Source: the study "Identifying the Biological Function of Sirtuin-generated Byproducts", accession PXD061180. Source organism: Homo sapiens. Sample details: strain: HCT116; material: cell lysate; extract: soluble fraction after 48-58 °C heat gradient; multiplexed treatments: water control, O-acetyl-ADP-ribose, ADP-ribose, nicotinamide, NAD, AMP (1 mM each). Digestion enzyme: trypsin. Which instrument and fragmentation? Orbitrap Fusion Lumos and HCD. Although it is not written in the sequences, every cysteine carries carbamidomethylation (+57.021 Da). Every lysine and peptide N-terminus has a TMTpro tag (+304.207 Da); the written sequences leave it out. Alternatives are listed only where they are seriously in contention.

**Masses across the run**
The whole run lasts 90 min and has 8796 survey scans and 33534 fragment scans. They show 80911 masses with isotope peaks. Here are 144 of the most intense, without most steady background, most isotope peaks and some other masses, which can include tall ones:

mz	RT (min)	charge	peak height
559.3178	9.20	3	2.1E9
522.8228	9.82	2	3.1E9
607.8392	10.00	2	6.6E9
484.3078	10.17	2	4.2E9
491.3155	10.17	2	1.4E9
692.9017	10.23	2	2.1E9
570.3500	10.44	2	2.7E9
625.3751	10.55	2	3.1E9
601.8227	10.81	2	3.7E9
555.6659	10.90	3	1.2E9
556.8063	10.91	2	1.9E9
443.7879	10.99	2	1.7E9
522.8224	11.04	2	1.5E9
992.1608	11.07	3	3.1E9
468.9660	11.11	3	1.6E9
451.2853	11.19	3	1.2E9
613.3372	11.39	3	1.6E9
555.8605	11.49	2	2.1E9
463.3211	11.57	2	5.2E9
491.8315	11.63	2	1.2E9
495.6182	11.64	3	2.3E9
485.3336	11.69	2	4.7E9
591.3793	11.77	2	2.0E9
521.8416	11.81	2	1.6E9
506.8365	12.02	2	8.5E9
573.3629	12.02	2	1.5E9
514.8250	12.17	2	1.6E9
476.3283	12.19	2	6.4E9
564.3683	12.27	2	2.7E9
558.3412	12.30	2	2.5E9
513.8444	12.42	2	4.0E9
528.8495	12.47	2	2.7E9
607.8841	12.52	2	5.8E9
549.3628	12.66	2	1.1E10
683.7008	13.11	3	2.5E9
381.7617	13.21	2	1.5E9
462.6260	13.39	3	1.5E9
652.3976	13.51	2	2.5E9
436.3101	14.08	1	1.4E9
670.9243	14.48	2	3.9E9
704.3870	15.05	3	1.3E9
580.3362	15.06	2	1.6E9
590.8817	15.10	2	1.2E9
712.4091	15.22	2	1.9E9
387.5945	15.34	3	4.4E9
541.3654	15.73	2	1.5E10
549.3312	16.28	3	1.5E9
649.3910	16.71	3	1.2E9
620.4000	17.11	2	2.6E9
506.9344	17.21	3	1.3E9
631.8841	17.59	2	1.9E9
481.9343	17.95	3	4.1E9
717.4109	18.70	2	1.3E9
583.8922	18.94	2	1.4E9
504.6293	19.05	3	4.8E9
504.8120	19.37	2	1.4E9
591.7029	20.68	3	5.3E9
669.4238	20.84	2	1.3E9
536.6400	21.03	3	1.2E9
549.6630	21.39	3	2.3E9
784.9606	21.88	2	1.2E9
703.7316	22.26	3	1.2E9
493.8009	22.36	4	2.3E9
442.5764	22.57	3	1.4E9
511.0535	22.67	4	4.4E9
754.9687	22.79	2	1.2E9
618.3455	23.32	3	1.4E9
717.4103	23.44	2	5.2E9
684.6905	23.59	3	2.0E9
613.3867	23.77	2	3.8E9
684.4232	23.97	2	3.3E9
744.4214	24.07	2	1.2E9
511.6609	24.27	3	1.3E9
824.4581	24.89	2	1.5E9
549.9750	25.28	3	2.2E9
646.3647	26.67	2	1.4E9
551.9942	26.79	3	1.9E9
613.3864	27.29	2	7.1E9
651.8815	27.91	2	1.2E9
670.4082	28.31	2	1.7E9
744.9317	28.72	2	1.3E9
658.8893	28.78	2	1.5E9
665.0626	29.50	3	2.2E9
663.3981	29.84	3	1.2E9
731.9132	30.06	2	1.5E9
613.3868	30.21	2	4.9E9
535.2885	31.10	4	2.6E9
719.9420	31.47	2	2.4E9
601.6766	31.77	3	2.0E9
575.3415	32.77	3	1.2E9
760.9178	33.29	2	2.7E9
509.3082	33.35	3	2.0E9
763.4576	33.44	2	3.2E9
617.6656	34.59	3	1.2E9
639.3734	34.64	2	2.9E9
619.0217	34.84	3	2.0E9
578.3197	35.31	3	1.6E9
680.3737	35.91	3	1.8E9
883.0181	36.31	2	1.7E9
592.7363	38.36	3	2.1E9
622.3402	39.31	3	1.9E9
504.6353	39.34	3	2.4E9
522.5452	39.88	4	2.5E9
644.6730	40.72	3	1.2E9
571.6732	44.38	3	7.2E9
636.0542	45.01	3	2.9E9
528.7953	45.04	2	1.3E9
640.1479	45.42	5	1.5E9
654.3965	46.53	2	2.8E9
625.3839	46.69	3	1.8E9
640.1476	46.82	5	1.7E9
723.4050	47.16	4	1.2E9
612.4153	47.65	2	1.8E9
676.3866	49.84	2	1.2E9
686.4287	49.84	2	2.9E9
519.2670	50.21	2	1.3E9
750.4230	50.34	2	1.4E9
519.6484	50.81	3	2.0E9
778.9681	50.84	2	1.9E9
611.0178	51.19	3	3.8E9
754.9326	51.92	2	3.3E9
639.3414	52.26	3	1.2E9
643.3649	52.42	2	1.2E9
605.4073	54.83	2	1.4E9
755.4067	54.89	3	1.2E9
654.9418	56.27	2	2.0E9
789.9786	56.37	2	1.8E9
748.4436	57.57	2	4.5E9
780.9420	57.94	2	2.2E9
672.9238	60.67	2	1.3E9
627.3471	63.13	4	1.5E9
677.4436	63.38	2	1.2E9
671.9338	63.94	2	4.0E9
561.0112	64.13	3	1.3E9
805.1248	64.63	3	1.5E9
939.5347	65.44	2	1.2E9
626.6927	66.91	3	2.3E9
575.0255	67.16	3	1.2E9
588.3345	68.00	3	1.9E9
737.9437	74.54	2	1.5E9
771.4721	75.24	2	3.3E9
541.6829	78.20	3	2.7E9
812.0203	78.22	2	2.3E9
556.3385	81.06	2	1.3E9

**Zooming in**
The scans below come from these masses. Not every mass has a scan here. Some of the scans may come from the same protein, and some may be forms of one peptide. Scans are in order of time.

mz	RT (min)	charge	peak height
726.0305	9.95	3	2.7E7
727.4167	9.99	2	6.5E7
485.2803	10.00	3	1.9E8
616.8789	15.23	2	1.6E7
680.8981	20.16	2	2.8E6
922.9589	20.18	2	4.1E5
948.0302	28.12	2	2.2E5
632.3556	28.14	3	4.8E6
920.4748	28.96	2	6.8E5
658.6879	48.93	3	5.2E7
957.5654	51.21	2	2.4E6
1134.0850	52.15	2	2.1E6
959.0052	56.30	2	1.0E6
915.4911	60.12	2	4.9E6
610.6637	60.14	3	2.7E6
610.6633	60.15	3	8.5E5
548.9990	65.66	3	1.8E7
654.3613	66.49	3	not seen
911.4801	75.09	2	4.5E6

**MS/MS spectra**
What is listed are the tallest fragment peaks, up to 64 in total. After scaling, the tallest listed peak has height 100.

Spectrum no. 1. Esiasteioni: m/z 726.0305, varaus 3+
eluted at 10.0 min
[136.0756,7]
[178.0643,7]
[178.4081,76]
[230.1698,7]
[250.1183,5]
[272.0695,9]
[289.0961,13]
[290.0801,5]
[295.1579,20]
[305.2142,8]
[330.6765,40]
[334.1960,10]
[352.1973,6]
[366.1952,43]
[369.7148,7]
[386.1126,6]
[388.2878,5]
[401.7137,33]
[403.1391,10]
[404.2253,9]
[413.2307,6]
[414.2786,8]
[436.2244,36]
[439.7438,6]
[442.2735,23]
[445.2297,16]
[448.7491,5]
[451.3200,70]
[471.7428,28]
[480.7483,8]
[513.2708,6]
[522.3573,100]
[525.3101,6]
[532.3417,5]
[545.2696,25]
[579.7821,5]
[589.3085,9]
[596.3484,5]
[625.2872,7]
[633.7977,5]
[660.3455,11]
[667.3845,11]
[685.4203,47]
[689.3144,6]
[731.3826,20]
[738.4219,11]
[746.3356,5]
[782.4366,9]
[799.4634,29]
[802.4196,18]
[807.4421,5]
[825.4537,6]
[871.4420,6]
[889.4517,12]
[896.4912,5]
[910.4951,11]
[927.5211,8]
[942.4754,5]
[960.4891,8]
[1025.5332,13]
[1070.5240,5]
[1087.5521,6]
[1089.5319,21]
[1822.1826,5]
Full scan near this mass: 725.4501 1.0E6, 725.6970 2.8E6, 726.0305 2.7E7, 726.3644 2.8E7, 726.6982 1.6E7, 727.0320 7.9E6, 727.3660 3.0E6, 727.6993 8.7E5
Identified fragments: 451.3200 = y1 +K, 522.3573 = y2 +A, 685.4203 = y3 +Y, 799.4634 = y4 +N, 927.5211 = y5 +Q, 1087.5521 = y6 +C, 442.2735 = b1 +H, 589.3085 = b2 +M[Oxidation], 295.1579 = b2^2, 660.3455 = b3 +A, 330.6765 = b3^2, 731.3826 = b4 +A, 366.1952 = b4^2, 802.4196 = b5 +A, 401.7137 = b5^2, 889.4517 = b6 +S, 445.2297 = b6^2, 960.4891 = b7 +A, 480.7483 = b7^2, 1089.5319 = b8 +E, 545.2696 = b8^2, 625.2872 = b9^2 +C, 689.3144 = b10^2 +Q, 746.3356 = b11^2 +N, 782.4366 = y4-NH3, 910.4951 = y5-NH3, 1070.5240 = y6-NH3, 525.3101 = b2-CH4SO, 596.3484 = b3-CH4SO, 667.3845 = b4-CH4SO, 738.4219 = b5-CH4SO, 825.4537 = b6-CH4SO, 871.4420 = b6-H2O, 436.2244 = b6-H2O^2, 896.4912 = b7-CH4SO, 942.4754 = b7-H2O, 471.7428 = b7-H2O^2, 1025.5332 = b8-CH4SO, 414.2786 = a1, 272.0695 = internal-EC-H2O, 289.0961 = internal-CQ, 290.0801 = internal-EC, 403.1391 = internal-CQN, 136.0756 = Imm-Y, 305.2142 = tag ion
ID: HM[Oxidation]AAASAECQNYAK, probability 99%
Protein: Ribosome-binding protein 1 (RRBP1, Q9P2E9)

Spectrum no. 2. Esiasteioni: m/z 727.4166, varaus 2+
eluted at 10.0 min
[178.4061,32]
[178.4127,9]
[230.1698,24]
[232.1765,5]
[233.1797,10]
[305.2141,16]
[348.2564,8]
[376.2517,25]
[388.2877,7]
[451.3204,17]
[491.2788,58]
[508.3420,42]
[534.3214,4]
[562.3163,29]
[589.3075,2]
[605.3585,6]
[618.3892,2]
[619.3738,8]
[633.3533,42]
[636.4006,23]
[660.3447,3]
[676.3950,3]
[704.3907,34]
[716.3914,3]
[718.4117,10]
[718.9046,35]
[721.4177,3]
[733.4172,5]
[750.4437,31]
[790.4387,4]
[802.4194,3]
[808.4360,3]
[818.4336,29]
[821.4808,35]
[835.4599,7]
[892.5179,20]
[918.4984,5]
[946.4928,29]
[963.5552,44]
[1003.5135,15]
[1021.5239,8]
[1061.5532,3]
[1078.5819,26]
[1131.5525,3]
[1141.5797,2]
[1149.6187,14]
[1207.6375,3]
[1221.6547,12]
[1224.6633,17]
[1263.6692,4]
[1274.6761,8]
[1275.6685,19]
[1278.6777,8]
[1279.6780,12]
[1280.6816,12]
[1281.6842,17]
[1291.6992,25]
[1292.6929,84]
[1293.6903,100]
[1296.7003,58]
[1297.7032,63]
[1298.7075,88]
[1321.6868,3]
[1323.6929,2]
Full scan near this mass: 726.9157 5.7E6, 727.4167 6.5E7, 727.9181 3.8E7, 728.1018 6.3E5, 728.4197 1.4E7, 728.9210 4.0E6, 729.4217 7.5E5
Identified fragments: 451.3204 = y1 +K, 508.3420 = y2 +G, 636.4006 = y3 +Q, 750.4437 = y4 +N, 821.4808 = y5 +A, 892.5179 = y6 +A, 963.5552 = y7 +A, 1078.5819 = y8 +D, 376.2517 = b1 +A, 491.2788 = b2 +D, 562.3163 = b3 +A, 633.3533 = b4 +A, 704.3907 = b5 +A, 818.4336 = b6 +N, 946.4928 = b7 +Q, 1003.5135 = b8 +G, 618.3892 = y3-H2O, 619.3738 = y3-NH3, 733.4172 = y4-NH3, 1061.5532 = y8-NH3, 348.2564 = a1, 534.3214 = a3, 605.3585 = a4, 676.3950 = a5, 790.4387 = a6, 918.4984 = a7, 718.4117 = parent-H2O^2, 718.9046 = parent-NH3^2, 305.2141 = tag ion
ID: ADAAANQGK, probability 99%
Protein: Ribosome-binding protein 1 (RRBP1, Q9P2E9)

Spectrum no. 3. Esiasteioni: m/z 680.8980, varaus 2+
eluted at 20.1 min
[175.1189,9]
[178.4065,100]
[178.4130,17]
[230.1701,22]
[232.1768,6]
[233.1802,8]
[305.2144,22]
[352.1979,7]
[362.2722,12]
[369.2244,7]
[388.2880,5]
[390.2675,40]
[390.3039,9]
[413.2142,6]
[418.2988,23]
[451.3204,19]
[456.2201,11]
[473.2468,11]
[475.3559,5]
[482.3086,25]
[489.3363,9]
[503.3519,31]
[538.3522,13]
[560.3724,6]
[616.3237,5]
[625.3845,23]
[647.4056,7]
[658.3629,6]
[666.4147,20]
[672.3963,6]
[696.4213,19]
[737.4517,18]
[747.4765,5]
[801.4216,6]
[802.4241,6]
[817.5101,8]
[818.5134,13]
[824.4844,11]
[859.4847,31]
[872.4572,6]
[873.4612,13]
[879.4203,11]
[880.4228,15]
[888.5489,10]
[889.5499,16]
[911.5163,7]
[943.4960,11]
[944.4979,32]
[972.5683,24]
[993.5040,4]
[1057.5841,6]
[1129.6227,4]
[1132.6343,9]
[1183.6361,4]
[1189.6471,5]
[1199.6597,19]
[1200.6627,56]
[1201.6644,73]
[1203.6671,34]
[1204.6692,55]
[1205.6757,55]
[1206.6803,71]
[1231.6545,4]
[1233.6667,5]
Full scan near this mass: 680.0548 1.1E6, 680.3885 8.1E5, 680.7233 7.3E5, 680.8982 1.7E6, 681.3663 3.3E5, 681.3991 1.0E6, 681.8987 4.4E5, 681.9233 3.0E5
Identified fragments: 175.1189 = y1 +R, 473.2468 = y5, 801.4216 = y9, 872.4572 = y10 +A, 943.4960 = y11 +A, 418.2988 = b1 +L, 489.3363 = b2 +A, 560.3724 = b3 +A, 647.4056 = b4 +S, 817.5101 = b6 +VA, 888.5489 = b7 +A, 456.2201 = y5-NH3, 390.3039 = a1, 305.2144 = tag ion
ID: LAASVAAPGSGR, probability 90%
Protein: Plexin-B2 (PLXNB2, O15031)

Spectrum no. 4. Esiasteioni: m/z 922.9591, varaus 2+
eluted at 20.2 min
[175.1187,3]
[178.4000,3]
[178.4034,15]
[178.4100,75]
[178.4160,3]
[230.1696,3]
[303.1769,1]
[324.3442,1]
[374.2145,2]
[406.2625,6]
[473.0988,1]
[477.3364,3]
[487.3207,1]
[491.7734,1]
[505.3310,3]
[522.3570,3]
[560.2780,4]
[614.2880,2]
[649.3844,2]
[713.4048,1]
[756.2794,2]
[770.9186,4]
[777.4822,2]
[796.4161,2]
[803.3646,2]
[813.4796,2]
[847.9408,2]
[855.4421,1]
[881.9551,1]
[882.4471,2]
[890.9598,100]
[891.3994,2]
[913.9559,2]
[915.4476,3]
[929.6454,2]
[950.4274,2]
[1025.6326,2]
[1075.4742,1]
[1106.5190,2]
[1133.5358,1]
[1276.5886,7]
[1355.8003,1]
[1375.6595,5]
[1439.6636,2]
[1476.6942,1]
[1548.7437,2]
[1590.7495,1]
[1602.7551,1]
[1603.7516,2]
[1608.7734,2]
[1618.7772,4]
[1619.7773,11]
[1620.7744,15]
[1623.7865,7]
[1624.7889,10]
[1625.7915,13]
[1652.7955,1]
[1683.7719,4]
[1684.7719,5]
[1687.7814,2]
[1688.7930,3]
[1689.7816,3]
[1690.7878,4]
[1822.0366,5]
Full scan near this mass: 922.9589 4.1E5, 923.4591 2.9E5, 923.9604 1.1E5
Identified fragments: 175.1187 = y1 +R, 303.1769 = y2 +Q, 374.2145 = y3 +A, 560.2780 = y5 +GE, 803.3646 = y7 +NE, 950.4274 = y8 +F, 1439.6636 = y13, 406.2625 = b1 +T, 505.3310 = b2 +V, 649.3844 = b4 +GS, 796.4161 = b5 +M[Oxidation], 1276.5886 = y12-CH4SO, 1375.6595 = y13-CH4SO, 487.3207 = b2-H2O, 1652.7955 = b13-H2O, 477.3364 = a2, 890.9598 = parent-CH4SO^2, 913.9559 = parent-H2O^2
ID: TVGSM[Oxidation]VFNEGEAQR, probability 90%
Protein: Ribosome-binding protein 1 (RRBP1, Q9P2E9)

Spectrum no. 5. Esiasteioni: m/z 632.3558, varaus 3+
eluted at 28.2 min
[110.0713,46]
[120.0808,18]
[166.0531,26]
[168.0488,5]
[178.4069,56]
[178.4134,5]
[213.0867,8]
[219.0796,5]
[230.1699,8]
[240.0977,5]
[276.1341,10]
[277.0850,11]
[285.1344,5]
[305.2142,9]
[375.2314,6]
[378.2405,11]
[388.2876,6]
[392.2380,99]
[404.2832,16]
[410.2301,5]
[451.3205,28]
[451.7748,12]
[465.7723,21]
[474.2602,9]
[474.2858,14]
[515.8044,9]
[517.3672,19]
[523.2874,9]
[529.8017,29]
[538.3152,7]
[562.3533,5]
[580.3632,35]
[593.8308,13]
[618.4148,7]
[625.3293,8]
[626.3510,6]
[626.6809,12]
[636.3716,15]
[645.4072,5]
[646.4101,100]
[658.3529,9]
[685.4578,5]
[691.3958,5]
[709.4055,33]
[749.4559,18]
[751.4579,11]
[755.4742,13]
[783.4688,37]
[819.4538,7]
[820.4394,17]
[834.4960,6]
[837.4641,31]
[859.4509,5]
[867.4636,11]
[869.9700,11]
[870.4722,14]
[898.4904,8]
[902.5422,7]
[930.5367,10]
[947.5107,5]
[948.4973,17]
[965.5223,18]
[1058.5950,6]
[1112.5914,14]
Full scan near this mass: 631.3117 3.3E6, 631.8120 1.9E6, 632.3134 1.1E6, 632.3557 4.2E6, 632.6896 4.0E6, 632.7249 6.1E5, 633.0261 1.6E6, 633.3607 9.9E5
Identified fragments: 451.3205 = y1 +K, 580.3632 = y2 +E, 709.4055 = y3 +E, 837.4641 = y4 +Q, 965.5223 = y5 +Q, 1112.5914 = y6 +F, 625.3293 = y7^2 +H, 404.2832 = b1 +V, 517.3672 = b2 +L, 646.4101 = b3 +E, 783.4688 = b4 +H, 392.2380 = b4^2, 930.5367 = b5 +F, 465.7723 = b5^2, 1058.5950 = b6 +Q, 529.8017 = b6^2, 593.8308 = b7^2 +Q, 658.3529 = b8^2 +E, 562.3533 = y2-H2O, 691.3958 = y3-H2O, 819.4538 = y4-H2O, 820.4394 = y4-NH3, 410.2301 = y4-H2O^2, 947.5107 = y5-H2O, 948.4973 = y5-NH3, 474.2602 = y5-H2O^2, 618.4148 = a3, 755.4742 = a4, 902.5422 = a5, 626.3510 = parent-H2O^3, 626.6809 = parent-NH3^3, 276.1341 = internal-FQ, 285.1344 = internal-HF, 110.0713 = Imm-H, 120.0808 = Imm-F, 305.2142 = tag ion
ID: VLEHFQQEEK, probability 99%
Protein: Thyroid receptor-interacting protein 11 (TRIP11, Q15643)

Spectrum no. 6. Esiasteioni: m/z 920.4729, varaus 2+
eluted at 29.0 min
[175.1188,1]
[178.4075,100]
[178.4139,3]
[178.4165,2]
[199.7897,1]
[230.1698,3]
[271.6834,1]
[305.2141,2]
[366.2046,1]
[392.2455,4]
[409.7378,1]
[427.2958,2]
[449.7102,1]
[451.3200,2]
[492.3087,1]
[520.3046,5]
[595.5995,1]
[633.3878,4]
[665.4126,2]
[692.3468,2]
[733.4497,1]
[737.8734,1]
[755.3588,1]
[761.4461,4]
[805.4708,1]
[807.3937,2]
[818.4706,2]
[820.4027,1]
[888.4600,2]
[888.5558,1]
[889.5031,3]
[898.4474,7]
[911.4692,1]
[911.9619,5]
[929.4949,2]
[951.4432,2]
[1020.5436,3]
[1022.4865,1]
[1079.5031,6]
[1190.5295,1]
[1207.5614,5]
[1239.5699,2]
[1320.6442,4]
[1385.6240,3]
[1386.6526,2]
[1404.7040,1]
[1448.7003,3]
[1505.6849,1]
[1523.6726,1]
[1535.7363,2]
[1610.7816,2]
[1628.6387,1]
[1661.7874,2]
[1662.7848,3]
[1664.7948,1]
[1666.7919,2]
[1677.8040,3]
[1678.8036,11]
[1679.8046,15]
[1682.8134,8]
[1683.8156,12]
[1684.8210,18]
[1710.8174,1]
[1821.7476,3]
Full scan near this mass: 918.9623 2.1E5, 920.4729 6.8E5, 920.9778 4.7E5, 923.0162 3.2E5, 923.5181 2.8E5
Identified fragments: 175.1188 = y1 +R, 692.3468 = y5, 820.4027 = y6 +Q, 951.4432 = y7 +M, 1022.4865 = y8 +A, 1079.5031 = y9 +G, 1207.5614 = y10 +Q, 1320.6442 = y11 +L, 1448.7003 = y12 +Q, 392.2455 = b1 +S, 520.3046 = b2 +Q, 633.3878 = b3 +L, 761.4461 = b4 +Q, 818.4706 = b5 +G, 889.5031 = b6 +A, 1020.5436 = b7 +M, 1190.5295 = y10-NH3, 492.3087 = a2, 733.4497 = a4, 911.4692 = parent-H2O^2, 911.9619 = parent-NH3^2, 305.2141 = tag ion
ID: SQLQGAMQQFNQR, probability 99%
Protein: E3 ubiquitin-protein ligase Itchy homolog (ITCH, Q96J02)

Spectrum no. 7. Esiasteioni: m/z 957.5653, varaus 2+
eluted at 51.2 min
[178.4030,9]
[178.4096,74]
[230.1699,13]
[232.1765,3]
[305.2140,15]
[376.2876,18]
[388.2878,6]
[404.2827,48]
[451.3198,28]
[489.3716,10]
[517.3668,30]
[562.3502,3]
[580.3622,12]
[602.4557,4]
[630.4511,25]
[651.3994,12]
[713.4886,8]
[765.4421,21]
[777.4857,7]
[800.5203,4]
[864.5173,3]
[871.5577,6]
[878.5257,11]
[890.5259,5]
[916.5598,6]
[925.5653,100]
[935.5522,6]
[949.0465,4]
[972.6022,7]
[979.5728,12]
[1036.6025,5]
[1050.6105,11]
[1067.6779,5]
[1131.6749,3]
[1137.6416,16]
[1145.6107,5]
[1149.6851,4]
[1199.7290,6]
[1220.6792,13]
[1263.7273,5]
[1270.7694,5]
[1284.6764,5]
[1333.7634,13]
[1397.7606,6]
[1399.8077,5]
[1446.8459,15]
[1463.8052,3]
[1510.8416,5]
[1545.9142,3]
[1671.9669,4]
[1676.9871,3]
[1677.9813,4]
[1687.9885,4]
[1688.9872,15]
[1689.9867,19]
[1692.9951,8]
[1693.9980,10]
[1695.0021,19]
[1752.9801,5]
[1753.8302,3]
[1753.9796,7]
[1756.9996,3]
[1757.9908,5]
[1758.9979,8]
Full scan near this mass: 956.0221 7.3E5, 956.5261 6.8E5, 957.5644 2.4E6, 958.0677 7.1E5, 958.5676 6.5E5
Identified fragments: 451.3198 = y1 +K, 580.3622 = y2 +E, 651.3994 = y3 +A, 765.4421 = y4 +N, 878.5257 = y5 +L, 979.5728 = y6 +T, 1050.6105 = y7 +A, 1137.6416 = y8 +S, 1284.6764 = y9 +M[Oxidation], 1397.7606 = y10 +L, 1510.8416 = y11 +I, 404.2827 = b1 +V, 517.3668 = b2 +I, 630.4511 = b3 +L, 777.4857 = b4 +M[Oxidation], 864.5173 = b5 +S, 935.5522 = b6 +A, 1036.6025 = b7 +T, 1149.6851 = b8 +L, 1263.7273 = b9 +N, 1463.8052 = b11 +AE, 562.3502 = y2-H2O, 1220.6792 = y9-CH4SO, 1333.7634 = y10-CH4SO, 1446.8459 = y11-CH4SO, 713.4886 = b4-CH4SO, 800.5203 = b5-CH4SO, 871.5577 = b6-CH4SO, 972.6022 = b7-CH4SO, 1131.6749 = b8-H2O, 1199.7290 = b9-CH4SO, 1270.7694 = b10-CH4SO, 1399.8077 = b11-CH4SO, 376.2876 = a1, 489.3716 = a2, 602.4557 = a3, 925.5653 = parent-CH4SO^2, 949.0465 = parent-NH3^2, 305.2140 = tag ion
ID: VILM[Oxidation]SATLNAEK, probability 99%
Protein: ATP-dependent DNA/RNA helicase DHX36 (DHX36, Q9H2U1)

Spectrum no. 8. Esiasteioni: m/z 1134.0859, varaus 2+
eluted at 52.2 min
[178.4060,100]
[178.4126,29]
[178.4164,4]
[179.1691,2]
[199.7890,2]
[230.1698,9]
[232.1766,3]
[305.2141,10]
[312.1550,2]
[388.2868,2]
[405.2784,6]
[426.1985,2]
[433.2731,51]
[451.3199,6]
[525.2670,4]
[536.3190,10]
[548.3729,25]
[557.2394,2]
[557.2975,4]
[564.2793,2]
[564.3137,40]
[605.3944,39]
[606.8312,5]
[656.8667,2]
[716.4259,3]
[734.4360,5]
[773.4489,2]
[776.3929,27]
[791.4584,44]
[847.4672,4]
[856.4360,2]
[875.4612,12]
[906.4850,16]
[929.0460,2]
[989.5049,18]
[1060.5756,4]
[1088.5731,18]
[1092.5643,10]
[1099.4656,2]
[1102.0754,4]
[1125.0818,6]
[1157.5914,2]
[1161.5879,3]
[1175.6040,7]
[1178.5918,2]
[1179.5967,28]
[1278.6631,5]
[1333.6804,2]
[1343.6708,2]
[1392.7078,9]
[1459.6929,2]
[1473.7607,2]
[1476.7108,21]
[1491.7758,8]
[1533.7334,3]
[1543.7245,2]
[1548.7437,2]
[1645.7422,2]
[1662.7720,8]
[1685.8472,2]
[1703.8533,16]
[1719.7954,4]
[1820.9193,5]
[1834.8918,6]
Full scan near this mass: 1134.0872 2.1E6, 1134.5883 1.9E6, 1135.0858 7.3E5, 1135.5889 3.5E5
Identified fragments: 451.3199 = y1 +K, 548.3729 = y2 +P, 605.3944 = y3 +G, 734.4360 = y4 +E, 791.4584 = y5 +G, 906.4850 = y6 +D, 1092.5643 = y7 +W, 1179.5967 = y8 +S, 1278.6631 = y9 +V, 1392.7078 = y10 +N, 1491.7758 = y11 +V, 1703.8533 = y13 +PD, 1834.8918 = y14 +M, 433.2731 = b1 +Q, 564.3137 = b2 +M, 776.3929 = b4 +PD, 875.4612 = b5 +V, 989.5049 = b6 +N, 1088.5731 = b7 +V, 1175.6040 = b8 +S, 1476.7108 = b10 +WD, 1533.7334 = b11 +G, 1662.7720 = b12 +E, 1719.7954 = b13 +G, 716.4259 = y4-H2O, 773.4489 = y5-H2O, 1161.5879 = y8-H2O, 1473.7607 = y11-H2O, 1685.8472 = y13-H2O, 1157.5914 = b8-H2O, 1343.6708 = b9-H2O, 1459.6929 = b10-NH3, 1645.7422 = b12-NH3, 405.2784 = a1, 536.3190 = a2, 847.4672 = a5, 1060.5756 = a7, 1125.0818 = parent-H2O^2, 312.1550 = internal-PDV, 426.1985 = internal-PDVN, 525.2670 = internal-PDVNV, 305.2141 = tag ion
ID: QMPDVNVSWDGEGPK, probability 99%
Protein: Pyruvate dehydrogenase protein X component, mitochondrial (PDHX, O00330)

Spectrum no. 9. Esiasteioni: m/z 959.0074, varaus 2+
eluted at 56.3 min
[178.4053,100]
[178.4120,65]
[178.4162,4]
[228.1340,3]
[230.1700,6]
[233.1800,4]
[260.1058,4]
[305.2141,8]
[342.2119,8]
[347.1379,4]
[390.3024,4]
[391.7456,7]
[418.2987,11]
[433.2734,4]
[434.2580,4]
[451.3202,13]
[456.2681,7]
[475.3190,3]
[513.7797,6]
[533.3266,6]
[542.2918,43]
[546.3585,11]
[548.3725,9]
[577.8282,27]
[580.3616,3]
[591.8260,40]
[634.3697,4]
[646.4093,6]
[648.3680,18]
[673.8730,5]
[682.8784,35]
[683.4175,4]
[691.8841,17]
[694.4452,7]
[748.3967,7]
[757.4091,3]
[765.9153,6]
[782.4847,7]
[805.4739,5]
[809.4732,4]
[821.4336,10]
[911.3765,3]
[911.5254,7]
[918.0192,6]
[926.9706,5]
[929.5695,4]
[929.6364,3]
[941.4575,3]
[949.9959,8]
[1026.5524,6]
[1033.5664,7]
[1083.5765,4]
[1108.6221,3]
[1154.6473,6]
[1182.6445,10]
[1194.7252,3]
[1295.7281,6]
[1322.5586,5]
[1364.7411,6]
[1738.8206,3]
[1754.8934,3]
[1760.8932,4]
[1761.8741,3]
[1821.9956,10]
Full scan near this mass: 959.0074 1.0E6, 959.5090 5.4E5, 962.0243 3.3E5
Identified fragments: 418.2987 = b1 +L, 546.3585 = b2 +Q, 683.4175 = b3 +H, 782.4847 = b4 +V, 911.5254 = b5 +E, 1026.5524 = b6 +D, 1083.5765 = b7 +G, 542.2918 = b7^2, 1182.6445 = b8 +V, 591.8260 = b8^2, 1295.7281 = b9 +L, 648.3680 = b9^2, 691.8841 = b10^2 +S, 757.4091 = b11^2 +M, 821.4336 = b12^2 +Q, 1364.7411 = b10-H2O, 682.8784 = b10-H2O^2, 748.3967 = b11-H2O^2, 390.3024 = a1, 1154.6473 = a8, 949.9959 = parent-H2O^2, 347.1379 = internal-SMQ, 305.2141 = tag ion
ID: LQHVEDGVLSMQVAS, probability 99%
Protein: Cytoskeleton-associated protein 4 (CKAP4, Q07065)

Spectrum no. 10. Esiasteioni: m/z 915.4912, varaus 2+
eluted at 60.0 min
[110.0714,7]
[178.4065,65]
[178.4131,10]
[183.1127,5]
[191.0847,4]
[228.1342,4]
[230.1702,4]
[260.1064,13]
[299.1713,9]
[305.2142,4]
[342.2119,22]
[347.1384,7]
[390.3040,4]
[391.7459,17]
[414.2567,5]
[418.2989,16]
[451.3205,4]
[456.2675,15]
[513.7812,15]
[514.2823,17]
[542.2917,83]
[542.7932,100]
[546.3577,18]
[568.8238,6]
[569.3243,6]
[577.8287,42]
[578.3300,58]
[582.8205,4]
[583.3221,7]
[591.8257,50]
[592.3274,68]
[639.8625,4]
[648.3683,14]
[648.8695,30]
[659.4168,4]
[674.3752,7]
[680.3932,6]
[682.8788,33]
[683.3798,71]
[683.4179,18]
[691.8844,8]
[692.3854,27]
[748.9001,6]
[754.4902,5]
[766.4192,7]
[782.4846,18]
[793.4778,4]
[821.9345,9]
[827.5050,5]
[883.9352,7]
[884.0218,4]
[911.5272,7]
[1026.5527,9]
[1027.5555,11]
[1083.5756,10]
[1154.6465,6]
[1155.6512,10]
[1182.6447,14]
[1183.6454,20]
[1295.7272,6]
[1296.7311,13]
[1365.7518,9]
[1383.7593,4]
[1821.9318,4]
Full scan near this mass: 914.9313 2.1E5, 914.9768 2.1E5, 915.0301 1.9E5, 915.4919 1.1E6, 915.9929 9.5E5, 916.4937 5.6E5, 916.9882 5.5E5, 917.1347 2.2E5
Relative to scan 9, the neutral mass is about 87.03 Da lighter. Shared peaks include scan 9's b6, b7, b7^2, b8, b8^2, b9, b9^2 and b10^2.
Identified fragments: 418.2989 = b1 +L, 546.3577 = b2 +Q, 683.4179 = b3 +H, 782.4846 = b4 +V, 911.5272 = b5 +E, 1026.5527 = b6 +D, 1083.5756 = b7 +G, 542.2917 = b7^2, 1182.6447 = b8 +V, 591.8257 = b8^2, 1295.7272 = b9 +L, 648.3683 = b9^2, 691.8844 = b10^2 +S, 299.1713 = y3-H2O, 582.8205 = b8-H2O^2, 682.8788 = b10-H2O^2, 390.3040 = a1, 754.4902 = a4, 1154.6465 = a8, 347.1384 = internal-SMQ, 110.0714 = Imm-H, 305.2142 = tag ion, 542.7932 = b7^2 13C, 592.3274 = b8^2 13C, 1027.5555 = b6 13C
ID: LQHVEDGVLSMQVA, probability 99%
Protein: Cytoskeleton-associated protein 4 (CKAP4, Q07065)

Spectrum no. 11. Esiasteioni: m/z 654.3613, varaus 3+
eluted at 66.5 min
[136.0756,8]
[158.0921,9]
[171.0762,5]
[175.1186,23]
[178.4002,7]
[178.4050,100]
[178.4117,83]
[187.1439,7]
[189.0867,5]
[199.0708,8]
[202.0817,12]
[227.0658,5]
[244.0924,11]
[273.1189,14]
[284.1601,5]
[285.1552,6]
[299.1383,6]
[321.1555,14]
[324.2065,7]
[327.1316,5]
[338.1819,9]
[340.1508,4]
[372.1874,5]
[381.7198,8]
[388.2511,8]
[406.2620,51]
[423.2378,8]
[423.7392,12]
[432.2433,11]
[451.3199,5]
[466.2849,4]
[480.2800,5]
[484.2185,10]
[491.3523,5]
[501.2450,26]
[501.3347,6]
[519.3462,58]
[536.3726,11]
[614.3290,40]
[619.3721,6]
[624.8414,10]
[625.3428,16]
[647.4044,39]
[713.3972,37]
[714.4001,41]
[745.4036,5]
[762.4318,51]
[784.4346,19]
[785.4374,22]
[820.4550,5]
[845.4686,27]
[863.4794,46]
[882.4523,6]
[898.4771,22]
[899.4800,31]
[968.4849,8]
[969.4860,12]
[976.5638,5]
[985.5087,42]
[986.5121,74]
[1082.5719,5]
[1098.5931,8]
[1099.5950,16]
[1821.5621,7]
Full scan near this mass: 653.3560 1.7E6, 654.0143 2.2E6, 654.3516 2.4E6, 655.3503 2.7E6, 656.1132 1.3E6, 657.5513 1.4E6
Identified fragments: 175.1186 = y1 +R, 338.1819 = y2 +Y, 501.2450 = y3 +Y, 614.3290 = y4 +I, 713.3972 = y5 +V, 784.4346 = y6 +A, 898.4771 = y7 +N, 985.5087 = y8 +S, 1098.5931 = y9 +L, 406.2620 = b1 +T, 519.3462 = b2 +L, 647.4044 = b3 +Q, 762.4318 = b4 +D, 863.4794 = b5 +T, 976.5638 = b6 +L, 158.0921 = y1-NH3, 321.1555 = y2-NH3, 484.2185 = y3-NH3, 968.4849 = y8-NH3, 501.3347 = b2-H2O, 745.4036 = b4-NH3, 845.4686 = b5-H2O, 491.3523 = a2, 202.0817 = internal-SN, 244.0924 = internal-QD, 273.1189 = internal-SNA, 285.1552 = internal-NAV, 299.1383 = internal-YY-CO, 327.1316 = internal-YY, 372.1874 = internal-SNAV, 136.0756 = Imm-Y
ID: TLQDTLSNAVIYYR, probability 99%
Protein: Kelch repeat and BTB domain-containing protein 4 (KBTBD4, Q9NVX7)

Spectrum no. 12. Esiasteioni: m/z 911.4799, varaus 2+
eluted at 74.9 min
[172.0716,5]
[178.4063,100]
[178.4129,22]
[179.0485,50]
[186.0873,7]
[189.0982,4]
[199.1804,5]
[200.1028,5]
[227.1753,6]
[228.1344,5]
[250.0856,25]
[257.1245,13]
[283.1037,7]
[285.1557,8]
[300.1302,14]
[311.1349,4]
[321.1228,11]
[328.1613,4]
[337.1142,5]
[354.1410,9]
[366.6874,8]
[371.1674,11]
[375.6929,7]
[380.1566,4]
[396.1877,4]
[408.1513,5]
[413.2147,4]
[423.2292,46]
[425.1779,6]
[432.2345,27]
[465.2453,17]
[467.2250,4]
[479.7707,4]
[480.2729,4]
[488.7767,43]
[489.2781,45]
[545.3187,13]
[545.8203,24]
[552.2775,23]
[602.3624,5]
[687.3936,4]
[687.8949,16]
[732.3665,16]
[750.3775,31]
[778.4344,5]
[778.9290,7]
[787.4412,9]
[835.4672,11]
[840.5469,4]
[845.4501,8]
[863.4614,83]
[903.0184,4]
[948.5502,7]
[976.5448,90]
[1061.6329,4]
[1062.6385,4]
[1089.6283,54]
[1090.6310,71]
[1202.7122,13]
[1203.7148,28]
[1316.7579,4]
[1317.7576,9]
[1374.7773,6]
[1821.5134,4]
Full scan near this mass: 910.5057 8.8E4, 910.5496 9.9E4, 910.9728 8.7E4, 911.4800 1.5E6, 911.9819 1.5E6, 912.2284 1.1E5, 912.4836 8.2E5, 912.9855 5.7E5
Identified fragments: 179.0485 = y1 +C, 250.0856 = y2 +A, 321.1228 = y3 +A, 465.2453 = b1 +C, 552.2775 = b2 +S, 750.3775 = b4 +PT, 863.4614 = b5 +L, 976.5448 = b6 +L, 1089.6283 = b7 +L, 1202.7122 = b8 +L, 1316.7579 = b9 +N, 732.3665 = b4-H2O, 845.4501 = b5-H2O, 835.4672 = a5, 948.5502 = a6, 1061.6329 = a7, 257.1245 = internal-GQA, 285.1557 = internal-LNG, 300.1302 = internal-NGQ, 328.1613 = internal-GQAA, 371.1674 = internal-NGQA, 413.2147 = internal-LNGQ, 1062.6385 = a7 13C, 1090.6310 = b7 13C
ID: CSPTLLLLNGQAAC, probability 99%
Protein: Coatomer subunit epsilon (COPE, O14579)

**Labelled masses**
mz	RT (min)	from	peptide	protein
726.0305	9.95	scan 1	HM[Oxidation]AAASAECQNYAK	RRBP1
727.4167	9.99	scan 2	ADAAANQGK	RRBP1
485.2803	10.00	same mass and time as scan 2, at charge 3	ADAAANQGK	RRBP1
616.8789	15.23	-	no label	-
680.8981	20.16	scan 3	LAASVAAPGSGR	PLXNB2
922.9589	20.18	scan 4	TVGSM[Oxidation]VFNEGEAQR	RRBP1
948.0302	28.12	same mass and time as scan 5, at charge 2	VLEHFQQEEK	TRIP11
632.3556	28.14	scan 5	VLEHFQQEEK	TRIP11
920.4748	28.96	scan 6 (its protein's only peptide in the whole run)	SQLQGAMQQFNQR	ITCH (rests on one peptide)
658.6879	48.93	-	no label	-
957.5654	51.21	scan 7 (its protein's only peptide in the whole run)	VILM[Oxidation]SATLNAEK	DHX36 (rests on one peptide)
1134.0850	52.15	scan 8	QMPDVNVSWDGEGPK	PDHX
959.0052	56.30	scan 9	LQHVEDGVLSMQVAS	CKAP4
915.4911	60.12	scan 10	LQHVEDGVLSMQVA	CKAP4
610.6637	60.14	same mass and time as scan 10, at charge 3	LQHVEDGVLSMQVA	CKAP4
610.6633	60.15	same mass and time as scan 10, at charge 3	LQHVEDGVLSMQVA	CKAP4
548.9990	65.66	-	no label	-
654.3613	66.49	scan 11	TLQDTLSNAVIYYR	KBTBD4
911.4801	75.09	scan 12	CSPTLLLLNGQAAC	COPE

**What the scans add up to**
- Scans 1, 2 and 4: 3 peptides of Ribosome-binding protein 1 (RRBP1, Q9P2E9). These scans cover residues 590-598, 656-669 and 1208-1221 of its 1410 residues.
- Scans 9 and 10: 2 peptides of Cytoskeleton-associated protein 4 (CKAP4, Q07065). These scans cover residues 413-427 of its 602 residues.